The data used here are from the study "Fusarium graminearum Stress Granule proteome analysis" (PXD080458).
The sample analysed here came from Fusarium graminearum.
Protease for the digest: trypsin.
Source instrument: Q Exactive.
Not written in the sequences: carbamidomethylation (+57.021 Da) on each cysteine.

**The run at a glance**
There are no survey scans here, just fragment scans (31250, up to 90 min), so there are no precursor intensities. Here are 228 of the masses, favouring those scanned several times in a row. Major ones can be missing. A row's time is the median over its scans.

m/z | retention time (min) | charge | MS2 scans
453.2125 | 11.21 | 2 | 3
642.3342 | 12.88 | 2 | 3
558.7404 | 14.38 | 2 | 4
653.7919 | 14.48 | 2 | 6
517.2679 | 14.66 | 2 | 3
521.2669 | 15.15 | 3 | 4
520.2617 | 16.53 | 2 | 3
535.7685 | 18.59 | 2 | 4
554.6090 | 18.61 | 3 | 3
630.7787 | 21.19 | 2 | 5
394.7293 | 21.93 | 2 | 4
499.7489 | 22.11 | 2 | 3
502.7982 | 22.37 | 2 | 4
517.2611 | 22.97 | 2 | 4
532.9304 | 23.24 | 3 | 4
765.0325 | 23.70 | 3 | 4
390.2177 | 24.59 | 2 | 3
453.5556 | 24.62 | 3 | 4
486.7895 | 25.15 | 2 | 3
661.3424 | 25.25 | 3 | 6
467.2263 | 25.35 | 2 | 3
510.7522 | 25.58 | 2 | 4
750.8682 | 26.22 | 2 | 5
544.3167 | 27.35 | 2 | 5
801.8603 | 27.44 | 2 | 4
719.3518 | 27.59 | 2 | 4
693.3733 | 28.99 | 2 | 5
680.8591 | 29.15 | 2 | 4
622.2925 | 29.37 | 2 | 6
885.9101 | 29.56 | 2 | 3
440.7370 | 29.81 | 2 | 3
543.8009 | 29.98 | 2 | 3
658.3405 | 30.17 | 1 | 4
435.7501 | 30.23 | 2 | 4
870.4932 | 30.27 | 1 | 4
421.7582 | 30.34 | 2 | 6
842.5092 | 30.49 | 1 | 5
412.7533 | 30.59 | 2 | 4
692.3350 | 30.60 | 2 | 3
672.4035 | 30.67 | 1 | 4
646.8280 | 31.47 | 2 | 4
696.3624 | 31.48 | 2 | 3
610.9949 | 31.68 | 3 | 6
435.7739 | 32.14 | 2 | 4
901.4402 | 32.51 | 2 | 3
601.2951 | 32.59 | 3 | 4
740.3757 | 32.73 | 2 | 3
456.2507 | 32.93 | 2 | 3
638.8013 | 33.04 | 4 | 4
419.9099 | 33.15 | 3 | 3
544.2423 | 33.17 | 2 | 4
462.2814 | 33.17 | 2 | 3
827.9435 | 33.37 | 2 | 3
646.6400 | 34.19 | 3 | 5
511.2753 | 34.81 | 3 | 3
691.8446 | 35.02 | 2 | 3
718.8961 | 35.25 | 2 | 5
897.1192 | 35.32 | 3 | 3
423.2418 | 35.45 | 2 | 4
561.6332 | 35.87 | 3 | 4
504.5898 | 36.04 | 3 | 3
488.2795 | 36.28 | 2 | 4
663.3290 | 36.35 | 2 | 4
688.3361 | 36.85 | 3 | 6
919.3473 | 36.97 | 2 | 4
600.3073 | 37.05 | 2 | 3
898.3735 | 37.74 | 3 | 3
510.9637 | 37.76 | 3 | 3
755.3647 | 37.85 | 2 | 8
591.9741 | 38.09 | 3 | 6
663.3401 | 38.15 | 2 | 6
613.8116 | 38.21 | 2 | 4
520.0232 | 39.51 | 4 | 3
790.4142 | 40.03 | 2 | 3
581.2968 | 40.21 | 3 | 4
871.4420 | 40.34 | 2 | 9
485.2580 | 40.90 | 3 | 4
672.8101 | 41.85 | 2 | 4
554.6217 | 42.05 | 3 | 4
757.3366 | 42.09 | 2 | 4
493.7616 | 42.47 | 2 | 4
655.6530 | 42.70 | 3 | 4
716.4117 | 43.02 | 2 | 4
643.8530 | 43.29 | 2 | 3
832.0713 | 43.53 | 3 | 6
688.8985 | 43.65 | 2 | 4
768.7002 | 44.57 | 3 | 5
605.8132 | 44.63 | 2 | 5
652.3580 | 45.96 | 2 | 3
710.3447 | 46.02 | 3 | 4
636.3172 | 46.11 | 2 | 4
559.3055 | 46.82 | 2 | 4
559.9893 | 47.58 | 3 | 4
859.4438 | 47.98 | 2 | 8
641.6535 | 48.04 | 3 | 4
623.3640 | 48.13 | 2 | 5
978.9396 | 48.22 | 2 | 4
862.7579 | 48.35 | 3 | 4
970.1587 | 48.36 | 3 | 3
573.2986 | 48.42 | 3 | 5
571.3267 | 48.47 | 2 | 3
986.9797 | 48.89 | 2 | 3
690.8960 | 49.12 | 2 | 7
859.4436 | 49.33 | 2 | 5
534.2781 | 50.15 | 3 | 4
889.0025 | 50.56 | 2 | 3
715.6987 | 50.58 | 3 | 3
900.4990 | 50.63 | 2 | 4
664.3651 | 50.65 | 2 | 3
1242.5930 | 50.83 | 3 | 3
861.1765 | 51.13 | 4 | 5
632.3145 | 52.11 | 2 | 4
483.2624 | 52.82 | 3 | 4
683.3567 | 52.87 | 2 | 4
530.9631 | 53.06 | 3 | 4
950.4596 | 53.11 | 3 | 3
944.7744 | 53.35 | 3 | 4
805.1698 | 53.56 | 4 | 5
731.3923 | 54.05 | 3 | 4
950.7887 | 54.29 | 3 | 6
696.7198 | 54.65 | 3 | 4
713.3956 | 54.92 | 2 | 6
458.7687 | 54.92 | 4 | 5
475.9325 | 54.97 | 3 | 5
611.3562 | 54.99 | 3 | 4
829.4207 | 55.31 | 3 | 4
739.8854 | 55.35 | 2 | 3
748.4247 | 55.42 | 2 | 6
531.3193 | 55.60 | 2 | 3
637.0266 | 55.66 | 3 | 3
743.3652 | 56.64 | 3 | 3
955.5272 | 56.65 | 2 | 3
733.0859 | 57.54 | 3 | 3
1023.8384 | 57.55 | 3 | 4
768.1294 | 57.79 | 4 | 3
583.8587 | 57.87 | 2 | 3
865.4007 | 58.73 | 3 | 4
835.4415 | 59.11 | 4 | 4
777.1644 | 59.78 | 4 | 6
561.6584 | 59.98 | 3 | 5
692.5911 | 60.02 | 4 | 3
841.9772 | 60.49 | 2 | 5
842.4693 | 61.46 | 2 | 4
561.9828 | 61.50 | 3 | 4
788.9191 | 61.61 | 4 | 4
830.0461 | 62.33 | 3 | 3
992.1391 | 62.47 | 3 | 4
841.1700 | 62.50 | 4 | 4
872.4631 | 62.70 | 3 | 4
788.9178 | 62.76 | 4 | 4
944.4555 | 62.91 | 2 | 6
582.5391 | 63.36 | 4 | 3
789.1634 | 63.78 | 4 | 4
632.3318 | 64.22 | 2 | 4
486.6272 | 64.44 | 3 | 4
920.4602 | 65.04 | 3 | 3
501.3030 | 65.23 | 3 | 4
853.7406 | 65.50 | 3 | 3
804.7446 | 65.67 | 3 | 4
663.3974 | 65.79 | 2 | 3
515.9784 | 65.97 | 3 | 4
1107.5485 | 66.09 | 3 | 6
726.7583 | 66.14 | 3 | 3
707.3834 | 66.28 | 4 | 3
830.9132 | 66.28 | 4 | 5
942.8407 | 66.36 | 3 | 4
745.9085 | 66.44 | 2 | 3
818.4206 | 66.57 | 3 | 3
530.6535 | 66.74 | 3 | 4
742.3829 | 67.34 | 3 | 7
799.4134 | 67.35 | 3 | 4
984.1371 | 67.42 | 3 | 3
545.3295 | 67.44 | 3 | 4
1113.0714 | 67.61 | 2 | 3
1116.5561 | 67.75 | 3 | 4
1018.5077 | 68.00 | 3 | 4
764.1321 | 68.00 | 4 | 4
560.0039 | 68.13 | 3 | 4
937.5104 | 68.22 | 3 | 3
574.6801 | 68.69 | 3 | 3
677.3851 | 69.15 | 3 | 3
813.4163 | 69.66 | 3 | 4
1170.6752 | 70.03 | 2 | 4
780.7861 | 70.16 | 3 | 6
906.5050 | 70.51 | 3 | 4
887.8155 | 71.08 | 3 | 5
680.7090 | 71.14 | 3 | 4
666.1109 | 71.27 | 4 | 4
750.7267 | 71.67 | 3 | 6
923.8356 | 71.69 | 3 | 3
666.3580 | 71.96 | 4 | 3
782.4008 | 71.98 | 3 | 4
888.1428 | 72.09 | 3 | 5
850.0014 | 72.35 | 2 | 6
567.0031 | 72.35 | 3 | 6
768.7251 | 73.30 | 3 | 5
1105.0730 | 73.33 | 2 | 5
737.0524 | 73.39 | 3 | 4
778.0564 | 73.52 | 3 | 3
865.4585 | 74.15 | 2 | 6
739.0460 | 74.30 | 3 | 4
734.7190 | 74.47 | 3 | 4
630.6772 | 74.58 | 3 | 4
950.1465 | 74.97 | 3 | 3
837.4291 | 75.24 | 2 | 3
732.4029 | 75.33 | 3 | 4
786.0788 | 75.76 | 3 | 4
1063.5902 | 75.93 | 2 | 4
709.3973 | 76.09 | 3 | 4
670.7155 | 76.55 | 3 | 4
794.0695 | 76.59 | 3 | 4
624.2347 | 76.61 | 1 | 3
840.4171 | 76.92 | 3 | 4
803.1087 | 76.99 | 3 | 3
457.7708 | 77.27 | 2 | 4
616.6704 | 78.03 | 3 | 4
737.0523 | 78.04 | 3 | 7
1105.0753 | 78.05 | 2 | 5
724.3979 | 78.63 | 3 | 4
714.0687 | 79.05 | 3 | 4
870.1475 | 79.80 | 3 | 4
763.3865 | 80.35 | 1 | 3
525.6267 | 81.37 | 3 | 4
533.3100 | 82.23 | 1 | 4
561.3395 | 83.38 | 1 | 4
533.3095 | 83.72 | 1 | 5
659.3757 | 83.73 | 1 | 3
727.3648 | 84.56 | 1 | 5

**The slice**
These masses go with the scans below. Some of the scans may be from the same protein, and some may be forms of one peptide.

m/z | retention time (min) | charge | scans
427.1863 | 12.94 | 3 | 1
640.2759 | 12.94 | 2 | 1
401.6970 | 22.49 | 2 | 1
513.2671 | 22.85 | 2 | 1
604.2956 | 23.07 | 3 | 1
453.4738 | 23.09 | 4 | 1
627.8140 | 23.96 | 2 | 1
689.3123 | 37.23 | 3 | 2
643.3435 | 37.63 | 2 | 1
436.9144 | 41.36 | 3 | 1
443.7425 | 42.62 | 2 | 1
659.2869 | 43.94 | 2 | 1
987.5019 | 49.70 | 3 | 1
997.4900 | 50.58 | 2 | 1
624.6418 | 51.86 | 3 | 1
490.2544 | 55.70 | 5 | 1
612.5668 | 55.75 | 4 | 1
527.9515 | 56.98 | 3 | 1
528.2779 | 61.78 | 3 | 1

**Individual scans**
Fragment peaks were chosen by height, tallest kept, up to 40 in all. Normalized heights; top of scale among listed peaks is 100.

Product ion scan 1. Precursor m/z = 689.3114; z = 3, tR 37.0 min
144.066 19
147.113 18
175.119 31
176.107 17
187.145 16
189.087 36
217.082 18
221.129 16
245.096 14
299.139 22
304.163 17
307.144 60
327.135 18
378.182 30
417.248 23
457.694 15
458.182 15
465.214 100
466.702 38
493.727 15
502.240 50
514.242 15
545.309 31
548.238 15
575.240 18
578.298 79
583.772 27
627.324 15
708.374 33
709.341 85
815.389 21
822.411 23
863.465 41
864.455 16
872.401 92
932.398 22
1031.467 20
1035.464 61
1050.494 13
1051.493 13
Fragment matches: 147.113 y1; 307.144 y2; 378.182 y3; 465.214 y4; 578.298 y5; 709.341 y6; 872.401 y7; 1035.464 y8; 217.082 b2; 932.398 b8; 466.702 b8++; 1031.467 b9; 457.694 b8-H2O++; 189.087 a2; 299.139 int(YY-CO); 327.135 int(YY)
Top hit: DTDKDKNDVYYMISACK
Certainty: 99%

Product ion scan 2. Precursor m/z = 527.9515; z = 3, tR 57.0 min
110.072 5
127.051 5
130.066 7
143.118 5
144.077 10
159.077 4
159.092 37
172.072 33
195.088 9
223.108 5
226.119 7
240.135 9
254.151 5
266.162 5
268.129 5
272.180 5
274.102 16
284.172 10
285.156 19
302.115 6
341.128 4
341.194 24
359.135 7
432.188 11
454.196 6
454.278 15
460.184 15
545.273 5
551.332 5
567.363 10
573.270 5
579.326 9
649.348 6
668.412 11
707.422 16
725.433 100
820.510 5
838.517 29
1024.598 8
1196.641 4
Fragment matches: 284.172 y2; 341.194 y3; 454.278 y4; 567.363 y5; 668.412 y6; 725.433 y7; 838.517 y8; 1024.598 y9; 1196.641 y11; 649.348 y12++; 172.072 b2; 285.156 b3; 266.162 y2-H2O; 707.422 y7-H2O; 820.510 y8-H2O; 268.129 b3-NH3; 144.077 a2; 159.077 int(TG); 195.088 int(GH); 274.102 int(TGD); 302.115 int(DW); 359.135 int(GDW); 460.184 int(TGDW); 110.072 H immonium; 159.092 W immonium
Top hit: NGITGDWIGTLIGHK
Certainty: 99%

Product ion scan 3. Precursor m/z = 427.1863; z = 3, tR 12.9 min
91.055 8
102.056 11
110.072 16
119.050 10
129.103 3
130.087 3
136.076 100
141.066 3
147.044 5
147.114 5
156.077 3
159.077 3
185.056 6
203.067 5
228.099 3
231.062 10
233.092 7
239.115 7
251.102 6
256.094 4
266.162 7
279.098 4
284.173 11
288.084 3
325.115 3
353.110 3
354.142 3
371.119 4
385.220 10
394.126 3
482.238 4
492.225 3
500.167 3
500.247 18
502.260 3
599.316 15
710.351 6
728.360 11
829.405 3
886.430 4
Fragment matches: 147.114 y1; 284.173 y2; 385.220 y3; 500.247 y4; 599.316 y5; 728.360 y6; 829.405 y7; 886.430 y8; 279.098 b2; 394.126 b3; 129.103 y1-H2O; 130.087 y1-NH3; 266.162 y2-H2O; 482.238 y4-H2O; 710.351 y6-H2O; 492.225 y9-H2O++; 251.102 a2; 141.066 int(GT-H2O); 159.077 int(GT); 203.067 int(DD-CO); 231.062 int(DD); 239.115 int(TH); 288.084 int(DDG); 354.142 int(DTH); 102.056 E immonium; 110.072 H immonium; 136.076 Y immonium
Top hit: YDDGTEVDTHK
Certainty: 99%

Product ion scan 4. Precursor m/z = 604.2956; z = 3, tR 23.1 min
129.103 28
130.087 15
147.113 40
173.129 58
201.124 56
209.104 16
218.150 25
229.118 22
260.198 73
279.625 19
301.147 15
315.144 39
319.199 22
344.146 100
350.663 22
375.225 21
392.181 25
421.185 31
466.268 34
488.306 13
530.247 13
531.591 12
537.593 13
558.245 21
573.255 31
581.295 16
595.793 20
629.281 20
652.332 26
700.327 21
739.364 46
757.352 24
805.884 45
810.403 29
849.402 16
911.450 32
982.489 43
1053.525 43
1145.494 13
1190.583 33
Fragment matches: 147.113 y1; 218.150 y2; 319.199 y3; 466.268 y4; 581.295 y5; 652.332 y6; 739.364 y7; 810.403 y8; 911.450 y9; 982.489 y10; 1053.525 y11; 1190.583 y12; 595.793 y12++; 757.352 y15++; 805.884 y16++; 537.593 y16+++; 849.402 y17++; 201.124 b2; 129.103 y1-H2O; 130.087 y1-NH3; 173.129 a2; 209.104 int(AH); 421.185 int(PDAH); 558.245 int(PDAHH); 629.281 int(PDAHHA)
Top hit: LSPDAHHAATASADFTAK
Certainty: 99%

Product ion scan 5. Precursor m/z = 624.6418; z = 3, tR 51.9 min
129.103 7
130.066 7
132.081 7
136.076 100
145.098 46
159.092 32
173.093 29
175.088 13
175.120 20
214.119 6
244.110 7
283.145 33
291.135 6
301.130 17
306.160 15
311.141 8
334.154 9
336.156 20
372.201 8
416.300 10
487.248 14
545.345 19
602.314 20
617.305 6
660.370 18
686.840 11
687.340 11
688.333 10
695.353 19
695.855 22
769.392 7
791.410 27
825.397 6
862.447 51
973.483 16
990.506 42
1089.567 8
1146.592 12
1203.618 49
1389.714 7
Fragment matches: 175.120 y1; 416.300 y3; 545.345 y4; 660.370 y5; 791.410 y6; 862.447 y7; 990.506 y8; 1089.567 y9; 1146.592 y10; 1203.618 y11; 602.314 y11++; 695.353 y12++; 173.093 b2; 336.156 b3; 973.483 y8-NH3; 487.248 y8-NH3++; 686.840 y12-NH3++; 145.098 a2; 214.119 int(GGV); 244.110 int(WG); 283.145 int(YF-CO); 301.130 int(WGG); 306.160 int(FW-CO); 311.141 int(YF); 334.154 int(FW); 136.076 Y immonium; 159.092 W immonium; 687.340 y12-NH3++ isotope; 695.855 y12++ isotope
Top hit: TAYFWGGVQAMDELKR
Certainty: 99%

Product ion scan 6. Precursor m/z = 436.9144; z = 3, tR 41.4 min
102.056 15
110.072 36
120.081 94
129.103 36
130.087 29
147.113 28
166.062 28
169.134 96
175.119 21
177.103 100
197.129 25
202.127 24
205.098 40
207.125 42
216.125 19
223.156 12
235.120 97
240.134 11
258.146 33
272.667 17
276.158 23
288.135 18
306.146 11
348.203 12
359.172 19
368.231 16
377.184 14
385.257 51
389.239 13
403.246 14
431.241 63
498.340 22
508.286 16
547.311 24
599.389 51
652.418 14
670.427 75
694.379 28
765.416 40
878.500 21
Fragment matches: 147.113 y1; 276.158 y2; 389.239 y3; 547.311 y5; 694.379 y6; 765.416 y7; 878.500 y8; 508.286 y9++; 197.129 b2; 431.241 b4; 216.125 b4++; 272.667 b5++; 129.103 y1-H2O; 130.087 y1-NH3; 258.146 y2-H2O; 169.134 a2; 403.246 a4; 207.125 int(PH-CO); 235.120 int(PH); 288.135 int(AFS-H2O); 306.146 int(AFS); 348.203 int(PHI); 377.184 int(AFSA); 102.056 E immonium; 110.072 H immonium; 120.081 F immonium
Top hit: PVPHIAFSAIEK
Certainty: 99%

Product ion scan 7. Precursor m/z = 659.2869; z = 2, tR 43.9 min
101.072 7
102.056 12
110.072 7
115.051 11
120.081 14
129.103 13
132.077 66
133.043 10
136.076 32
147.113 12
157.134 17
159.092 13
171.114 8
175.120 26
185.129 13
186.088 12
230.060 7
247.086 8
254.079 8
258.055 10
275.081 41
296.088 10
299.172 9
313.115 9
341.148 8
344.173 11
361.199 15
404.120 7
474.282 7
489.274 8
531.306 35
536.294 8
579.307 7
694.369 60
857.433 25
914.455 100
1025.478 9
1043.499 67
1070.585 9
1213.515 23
Fragment matches: 175.120 y1; 361.199 y2; 474.282 y3; 531.306 y4; 694.369 y5; 857.433 y6; 914.455 y7; 1043.499 y8; 275.081 b2; 404.120 b3; 344.173 y2-NH3; 1025.478 y8-H2O; 258.055 b2-NH3; 247.086 a2; 171.114 int(GL); 102.056 E immonium; 133.043 C(cam) immonium; 136.076 Y immonium; 159.092 W immonium
Top hit: NCEGYYGLWR
Certainty: 99%

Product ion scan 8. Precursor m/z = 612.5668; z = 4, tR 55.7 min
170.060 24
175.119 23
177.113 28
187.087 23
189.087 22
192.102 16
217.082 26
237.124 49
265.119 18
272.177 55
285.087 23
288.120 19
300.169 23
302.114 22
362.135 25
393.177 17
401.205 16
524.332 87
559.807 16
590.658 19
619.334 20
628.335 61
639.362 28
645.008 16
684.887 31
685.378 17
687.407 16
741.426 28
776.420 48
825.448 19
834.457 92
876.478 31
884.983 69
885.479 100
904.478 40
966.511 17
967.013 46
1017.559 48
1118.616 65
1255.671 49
Fragment matches: 175.119 y1; 524.332 y4; 639.362 y5; 776.420 y6; 904.478 y7; 1017.559 y8; 1118.616 y9; 559.807 y9++; 1255.671 y10; 628.335 y10++; 684.887 y11++; 741.426 y12++; 834.457 y14++; 884.983 y15++; 966.511 y16++; 300.169 b2; 619.334 y10-H2O++; 825.448 y14-H2O++; 876.478 y15-NH3++; 272.177 a2; 189.087 int(DT-CO); 217.082 int(DT); 237.124 int(TY-CO); 265.119 int(TY); 288.120 int(TGE); 302.114 int(WD); 401.205 int(TGEL); 885.479 y15++ isotope
Top hit: IWDTYTGELLHTLQHDHIVR
Certainty: 99%

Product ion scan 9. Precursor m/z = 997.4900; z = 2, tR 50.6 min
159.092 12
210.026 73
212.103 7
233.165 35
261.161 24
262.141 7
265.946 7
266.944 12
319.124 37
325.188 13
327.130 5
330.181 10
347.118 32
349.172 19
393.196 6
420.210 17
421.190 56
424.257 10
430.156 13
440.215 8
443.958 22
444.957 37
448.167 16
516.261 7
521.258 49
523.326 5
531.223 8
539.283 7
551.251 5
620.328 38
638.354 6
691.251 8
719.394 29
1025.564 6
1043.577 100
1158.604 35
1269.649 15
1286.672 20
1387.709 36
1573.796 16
Fragment matches: 262.141 y2; 349.172 y3; 420.210 y4; 521.258 y5; 620.328 y6; 719.394 y7; 1043.577 y10; 1158.604 y11; 1286.672 y12; 1387.709 y13; 1573.796 y14; 261.161 b2; 421.190 b3; 1025.564 y10-H2O; 233.165 a2; 393.196 a3; 212.103 int(PN); 319.124 int(CW-CO); 325.188 int(PNI); 327.130 int(DPN); 347.118 int(CW); 424.257 int(PNIV); 430.156 int(CWT-H2O); 440.215 int(DPNI); 448.167 int(CWT); 523.326 int(PNIVV); 531.223 int(WTQD); 159.092 W immonium
Top hit: FICWTQDPNIVVTASDK
Certainty: 99%

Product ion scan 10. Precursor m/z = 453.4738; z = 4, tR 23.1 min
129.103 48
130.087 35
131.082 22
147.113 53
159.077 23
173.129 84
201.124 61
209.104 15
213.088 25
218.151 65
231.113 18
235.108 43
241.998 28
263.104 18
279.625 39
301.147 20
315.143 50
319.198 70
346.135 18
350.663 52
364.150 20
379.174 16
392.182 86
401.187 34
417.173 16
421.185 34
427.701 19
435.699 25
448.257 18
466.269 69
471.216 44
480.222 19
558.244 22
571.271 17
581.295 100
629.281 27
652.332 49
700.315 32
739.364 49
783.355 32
Same neutral mass as scan 4, in a different charge state and at about the same time. Recurring here: that scan's b2, y1, y2, y3, y4, y5, y6 and y7.
Fragment matches: 147.113 y1; 218.151 y2; 319.198 y3; 466.269 y4; 581.295 y5; 652.332 y6; 739.364 y7; 201.124 b2; 129.103 y1-H2O; 130.087 y1-NH3; 448.257 y4-H2O; 571.271 b12-H2O++; 173.129 a2; 131.082 int(AS-CO); 159.077 int(AS); 209.104 int(AH); 213.088 int(PD); 235.108 int(DF-CO); 263.104 int(DF); 364.150 int(DFT); 421.185 int(PDAH); 558.244 int(PDAHH); 629.281 int(PDAHHA)
Top hit: LSPDAHHAATASADFTAK
Certainty: 90%

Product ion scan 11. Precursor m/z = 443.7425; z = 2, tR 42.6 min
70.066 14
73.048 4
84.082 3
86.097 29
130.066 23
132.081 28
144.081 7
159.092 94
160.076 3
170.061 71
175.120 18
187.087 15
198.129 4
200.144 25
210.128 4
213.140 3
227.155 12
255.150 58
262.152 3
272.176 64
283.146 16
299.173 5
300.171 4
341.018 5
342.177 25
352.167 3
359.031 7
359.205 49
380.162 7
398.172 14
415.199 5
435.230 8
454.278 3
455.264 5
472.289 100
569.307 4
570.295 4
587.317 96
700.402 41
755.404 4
Fragment matches: 175.120 y1; 262.152 y2; 359.205 y3; 472.289 y4; 587.317 y5; 700.402 y6; 300.171 b2; 415.199 b3; 342.177 y3-NH3; 454.278 y4-H2O; 455.264 y4-NH3; 569.307 y5-H2O; 570.295 y5-NH3; 272.176 a2; 435.230 p-NH3++; 70.066 P immonium; 86.097 L/I immonium; 159.092 W immonium
Top hit: WLDLPSR
Certainty: 99%

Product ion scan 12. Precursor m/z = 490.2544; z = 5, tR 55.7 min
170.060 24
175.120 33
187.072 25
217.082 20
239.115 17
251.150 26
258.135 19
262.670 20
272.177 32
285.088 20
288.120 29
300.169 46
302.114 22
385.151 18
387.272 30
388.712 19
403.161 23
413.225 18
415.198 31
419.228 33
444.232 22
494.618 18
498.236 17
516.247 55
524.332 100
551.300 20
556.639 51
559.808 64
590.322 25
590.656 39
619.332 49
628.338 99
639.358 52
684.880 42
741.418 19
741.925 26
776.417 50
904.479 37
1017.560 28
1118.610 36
Same neutral mass as scan 8, in a different charge state and at about the same time. The peaks in common include scan 8's y6, y7, y8, y9, y9++, y10++, y11++ and y12++.
Fragment matches: 175.120 y1; 387.272 y3; 524.332 y4; 262.670 y4++; 639.358 y5; 776.417 y6; 388.712 y6++; 904.479 y7; 1017.560 y8; 1118.610 y9; 559.808 y9++; 628.338 y10++; 419.228 y10+++; 684.880 y11++; 741.418 y12++; 494.618 y12+++; 556.639 y14+++; 590.322 y15+++; 300.169 b2; 415.198 b3; 516.247 b4; 444.232 y7-NH3++; 551.300 y9-NH3++; 619.332 y10-H2O++; 498.236 b4-H2O; 272.177 a2; 187.072 int(GE); 217.082 int(DT); 239.115 int(HT); 251.150 int(LH); 288.120 int(TGE); 302.114 int(WD); 385.151 int(WDT-H2O); 403.161 int(WDT); 590.656 y15+++ isotope; 741.925 y12++ isotope
Top hit: IWDTYTGELLHTLQHDHIVR
Certainty: 99%

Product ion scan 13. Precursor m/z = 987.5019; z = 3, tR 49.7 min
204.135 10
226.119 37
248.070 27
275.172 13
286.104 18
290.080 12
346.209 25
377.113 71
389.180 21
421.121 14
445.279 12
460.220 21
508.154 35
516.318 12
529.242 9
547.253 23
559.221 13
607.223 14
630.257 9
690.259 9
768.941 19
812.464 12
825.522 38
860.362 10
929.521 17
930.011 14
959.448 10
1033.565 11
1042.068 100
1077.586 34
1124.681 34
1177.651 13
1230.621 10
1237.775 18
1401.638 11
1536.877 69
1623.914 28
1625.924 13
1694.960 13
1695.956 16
Fragment matches: 204.135 y2; 275.172 y3; 346.209 y4; 445.279 y5; 516.318 y6; 825.522 y9; 1124.681 y13; 1237.775 y14; 1536.877 y17; 768.941 y17++; 1623.914 y18; 812.464 y18++; 1694.960 y19; 1042.068 y22++; 1077.586 y23++; 1177.651 y25++; 248.070 b2; 377.113 b3; 508.154 b4; 607.223 b5; 860.362 b8-H2O; 226.119 int(PQ); 290.080 int(CE); 421.121 int(CEM); 460.220 int(APQY); 547.253 int(PQYAS); 1695.956 y19 isotope
Top hit: SCEMVSLAPQYASPSDIGGGKPVLAVAAGK
Certainty: 99%

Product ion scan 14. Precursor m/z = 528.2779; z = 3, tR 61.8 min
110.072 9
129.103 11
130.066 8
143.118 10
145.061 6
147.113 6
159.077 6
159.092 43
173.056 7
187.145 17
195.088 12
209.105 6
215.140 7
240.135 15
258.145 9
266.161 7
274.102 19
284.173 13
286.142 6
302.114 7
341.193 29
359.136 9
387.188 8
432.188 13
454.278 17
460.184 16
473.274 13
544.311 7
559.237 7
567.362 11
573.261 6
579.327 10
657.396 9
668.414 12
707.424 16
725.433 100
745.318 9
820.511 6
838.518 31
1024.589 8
Compared with scan 2, this peptide measures about 0.98 Da heavier. Shared peaks include scan 2's y2, y3, y4, y5, y6, y7, y8 and y9. Shifted by that mass: that scan's b2 to 173.056, b3 to 286.142.
Fragment matches: 147.113 y1; 284.173 y2; 341.193 y3; 454.278 y4; 567.362 y5; 668.414 y6; 725.433 y7; 838.518 y8; 1024.589 y9; 173.056 b2; 286.142 b3; 387.188 b4; 559.237 b6; 745.318 b7; 129.103 y1-H2O; 266.161 y2-H2O; 707.424 y7-H2O; 820.511 y8-H2O; 145.061 a2; 258.145 a3; 159.077 int(TG); 187.145 int(IT-CO); 195.088 int(GH); 215.140 int(IT); 274.102 int(TGD); 302.114 int(DW); 359.136 int(GDW); 460.184 int(TGDW); 110.072 H immonium; 159.092 W immonium
Top hit: N[Deamidated]GITGDWIGTLIGHK
Certainty: 95%

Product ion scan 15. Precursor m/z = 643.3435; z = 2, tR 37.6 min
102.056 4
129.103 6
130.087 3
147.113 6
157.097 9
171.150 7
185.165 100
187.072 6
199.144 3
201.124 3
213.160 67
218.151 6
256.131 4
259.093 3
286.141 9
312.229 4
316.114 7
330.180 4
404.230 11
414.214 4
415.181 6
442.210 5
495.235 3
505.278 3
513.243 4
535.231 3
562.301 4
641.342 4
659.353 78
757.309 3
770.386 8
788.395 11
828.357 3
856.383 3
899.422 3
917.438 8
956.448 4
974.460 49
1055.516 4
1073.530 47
Fragment matches: 147.113 y1; 218.151 y2; 404.230 y3; 505.278 y4; 562.301 y5; 659.353 y6; 330.180 y6++; 788.395 y7; 917.438 y8; 974.460 y9; 1073.530 y10; 213.160 b2; 312.229 b3; 129.103 y1-H2O; 130.087 y1-NH3; 201.124 y2-NH3; 641.342 y6-H2O; 770.386 y7-H2O; 899.422 y8-H2O; 956.448 y9-H2O; 1055.516 y10-H2O; 185.165 a2; 157.097 int(VG); 171.150 int(VV-CO); 187.072 int(GE); 199.144 int(VV); 256.131 int(PGT); 259.093 int(EE); 286.141 int(VGE); 316.114 int(GEE); 415.181 int(VGEE); 442.210 int(PGTW); 102.056 E immonium
Top hit: LVVGEEPGTWAK
Certainty: 99%

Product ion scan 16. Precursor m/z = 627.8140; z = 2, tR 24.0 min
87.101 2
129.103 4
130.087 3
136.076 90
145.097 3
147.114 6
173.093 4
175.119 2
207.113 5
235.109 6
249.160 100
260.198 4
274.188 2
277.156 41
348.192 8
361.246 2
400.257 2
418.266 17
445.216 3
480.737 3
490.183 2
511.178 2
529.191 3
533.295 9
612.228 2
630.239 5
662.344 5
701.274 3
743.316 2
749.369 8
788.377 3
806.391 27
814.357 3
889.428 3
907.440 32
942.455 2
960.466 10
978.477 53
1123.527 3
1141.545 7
Fragment matches: 147.114 y1; 260.198 y2; 361.246 y3; 418.266 y4; 533.295 y5; 662.344 y6; 749.369 y7; 806.391 y8; 907.440 y9; 978.477 y10; 1141.545 y11; 277.156 b2; 348.192 b3; 129.103 y1-H2O; 130.087 y1-NH3; 400.257 y4-H2O; 788.377 y8-H2O; 889.428 y9-H2O; 445.216 y9-H2O++; 960.466 y10-H2O; 480.737 y10-H2O++; 1123.527 y11-H2O; 249.160 a2; 145.097 int(AT-CO); 173.093 int(AT); 207.113 int(YA-CO); 235.109 int(YA); 136.076 Y immonium
Top hit: LYATGSEDGTIK
Certainty: 99%

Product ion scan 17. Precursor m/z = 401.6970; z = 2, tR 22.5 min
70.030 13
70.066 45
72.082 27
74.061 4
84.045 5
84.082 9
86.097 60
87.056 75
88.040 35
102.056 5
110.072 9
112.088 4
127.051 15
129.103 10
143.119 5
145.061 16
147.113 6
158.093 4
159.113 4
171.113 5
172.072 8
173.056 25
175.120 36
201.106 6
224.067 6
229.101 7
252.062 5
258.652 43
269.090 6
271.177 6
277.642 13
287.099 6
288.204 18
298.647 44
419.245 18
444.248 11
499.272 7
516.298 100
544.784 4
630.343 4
Fragment matches: 175.120 y1; 288.204 y2; 419.245 y3; 516.298 y4; 258.652 y4++; 630.343 y5; 173.056 b2; 287.099 b3; 158.093 y1-NH3; 271.177 y2-NH3; 499.272 y4-NH3; 269.090 b3-H2O; 88.040 a1; 145.061 a2; 172.072 int(GN); 201.106 int(PM-CO); 229.101 int(PM); 70.066 P immonium; 86.097 L/I immonium; 87.056 N immonium; 112.088 R-NH3 immonium
Top hit: DGNPMLR
Certainty: 99%

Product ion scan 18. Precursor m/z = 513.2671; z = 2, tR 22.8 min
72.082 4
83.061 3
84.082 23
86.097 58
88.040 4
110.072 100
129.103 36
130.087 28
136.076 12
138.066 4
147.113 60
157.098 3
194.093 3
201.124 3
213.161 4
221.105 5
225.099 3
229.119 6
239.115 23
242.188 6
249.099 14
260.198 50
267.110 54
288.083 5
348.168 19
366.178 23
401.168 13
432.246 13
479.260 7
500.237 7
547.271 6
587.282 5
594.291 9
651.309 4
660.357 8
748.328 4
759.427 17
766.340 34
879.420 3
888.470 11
Fragment matches: 147.113 y1; 260.198 y2; 432.246 y4; 547.271 y5; 660.357 y6; 759.427 y7; 888.470 y8; 267.110 b2; 366.178 b3; 479.260 b4; 594.291 b5; 651.309 b6; 766.340 b7; 879.420 b8; 129.103 y1-H2O; 130.087 y1-NH3; 242.188 y2-H2O; 249.099 b2-H2O; 348.168 b3-H2O; 748.328 b7-H2O; 239.115 a2; 201.124 int(EV-CO); 213.161 int(VL); 229.119 int(EV); 288.083 int(DGD); 401.168 int(LDGD); 72.082 V immonium; 84.082 K-NH3 immonium; 86.097 L/I immonium; 88.040 D immonium; 110.072 H immonium
Top hit: HEVLDGDIK
Certainty: 99%

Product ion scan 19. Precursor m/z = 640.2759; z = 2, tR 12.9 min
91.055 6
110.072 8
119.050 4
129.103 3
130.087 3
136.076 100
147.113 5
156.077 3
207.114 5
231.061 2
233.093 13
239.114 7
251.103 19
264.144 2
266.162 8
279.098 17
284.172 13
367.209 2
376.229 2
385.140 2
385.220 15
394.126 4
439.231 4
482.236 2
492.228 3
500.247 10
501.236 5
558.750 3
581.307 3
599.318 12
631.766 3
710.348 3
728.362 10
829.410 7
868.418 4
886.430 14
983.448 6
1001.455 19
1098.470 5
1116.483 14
Same neutral mass as scan 3, at another charge and at about the same time. The peaks in common include that scan's y1, y2, y3, y4, y5, y6, y7 and y8.
Fragment matches: 147.113 y1; 284.172 y2; 385.220 y3; 500.247 y4; 599.318 y5; 728.362 y6; 829.410 y7; 886.430 y8; 1001.455 y9; 501.236 y9++; 1116.483 y10; 558.750 y10++; 279.098 b2; 394.126 b3; 129.103 y1-H2O; 130.087 y1-NH3; 266.162 y2-H2O; 367.209 y3-H2O; 482.236 y4-H2O; 581.307 y5-H2O; 710.348 y6-H2O; 868.418 y8-H2O; 983.448 y9-H2O; 492.228 y9-H2O++; 1098.470 y10-H2O; 251.103 a2; 631.766 p-NH3++; 231.061 int(DD); 239.114 int(TH); 110.072 H immonium; 136.076 Y immonium
Top hit: YDDGTEVDTHK
Certainty: 99%

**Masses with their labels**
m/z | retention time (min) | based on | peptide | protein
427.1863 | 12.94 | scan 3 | YDDGTEVDTHK | Serine-threonine kinase receptor-associated protein (A0A2H3G5K8)
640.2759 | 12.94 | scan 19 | YDDGTEVDTHK | Serine-threonine kinase receptor-associated protein (A0A2H3G5K8)
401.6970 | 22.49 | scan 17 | DGNPMLR | Serine-threonine kinase receptor-associated protein (A0A2H3G5K8)
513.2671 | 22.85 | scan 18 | HEVLDGDIK | Serine-threonine kinase receptor-associated protein (A0A2H3G5K8)
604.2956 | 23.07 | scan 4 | LSPDAHHAATASADFTAK | Serine-threonine kinase receptor-associated protein (A0A2H3G5K8)
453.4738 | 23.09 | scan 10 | LSPDAHHAATASADFTAK | Serine-threonine kinase receptor-associated protein (A0A2H3G5K8)
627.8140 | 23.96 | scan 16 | LYATGSEDGTIK | Serine-threonine kinase receptor-associated protein (A0A2H3G5K8)
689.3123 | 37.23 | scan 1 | DTDKDKNDVYYMISACK | Serine-threonine kinase receptor-associated protein (A0A2H3G5K8)
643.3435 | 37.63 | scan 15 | LVVGEEPGTWAK | Serine-threonine kinase receptor-associated protein (A0A2H3G5K8)
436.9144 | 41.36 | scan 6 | PVPHIAFSAIEK | Serine-threonine kinase receptor-associated protein (A0A2H3G5K8)
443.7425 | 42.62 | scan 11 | WLDLPSR | Serine-threonine kinase receptor-associated protein (A0A2H3G5K8)
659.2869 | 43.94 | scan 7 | NCEGYYGLWR | Serine-threonine kinase receptor-associated protein (A0A2H3G5K8)
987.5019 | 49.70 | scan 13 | SCEMVSLAPQYASPSDIGGGKPVLAVAAGK | Serine-threonine kinase receptor-associated protein (A0A2H3G5K8)
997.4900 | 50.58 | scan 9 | FICWTQDPNIVVTASDK | Serine-threonine kinase receptor-associated protein (A0A2H3G5K8)
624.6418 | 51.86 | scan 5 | TAYFWGGVQAMDELKR | Serine-threonine kinase receptor-associated protein (A0A2H3G5K8)
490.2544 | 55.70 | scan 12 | IWDTYTGELLHTLQHDHIVR | Serine-threonine kinase receptor-associated protein (A0A2H3G5K8)
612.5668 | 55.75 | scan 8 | IWDTYTGELLHTLQHDHIVR | Serine-threonine kinase receptor-associated protein (A0A2H3G5K8)
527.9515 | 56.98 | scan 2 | NGITGDWIGTLIGHK | Serine-threonine kinase receptor-associated protein (A0A2H3G5K8)
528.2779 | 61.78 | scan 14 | N[Deamidated]GITGDWIGTLIGHK | Serine-threonine kinase receptor-associated protein (A0A2H3G5K8)

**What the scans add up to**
- Scans 1, 2, 3, 4, 5, 6, 7, 8, 9, 10, 11, 12, 13, 14, 15, 16, 17, 18 and 19: 15 peptides of Serine-threonine kinase receptor-associated protein (FUG_LOCUS220957, A0A2H3G5K8, Gibberella zeae). These scans cover residues 19-69, 77-114, 171-187, 191-197, 202-256, 275-286, 290-300, 317-328 and 332-341 of its 349 residues.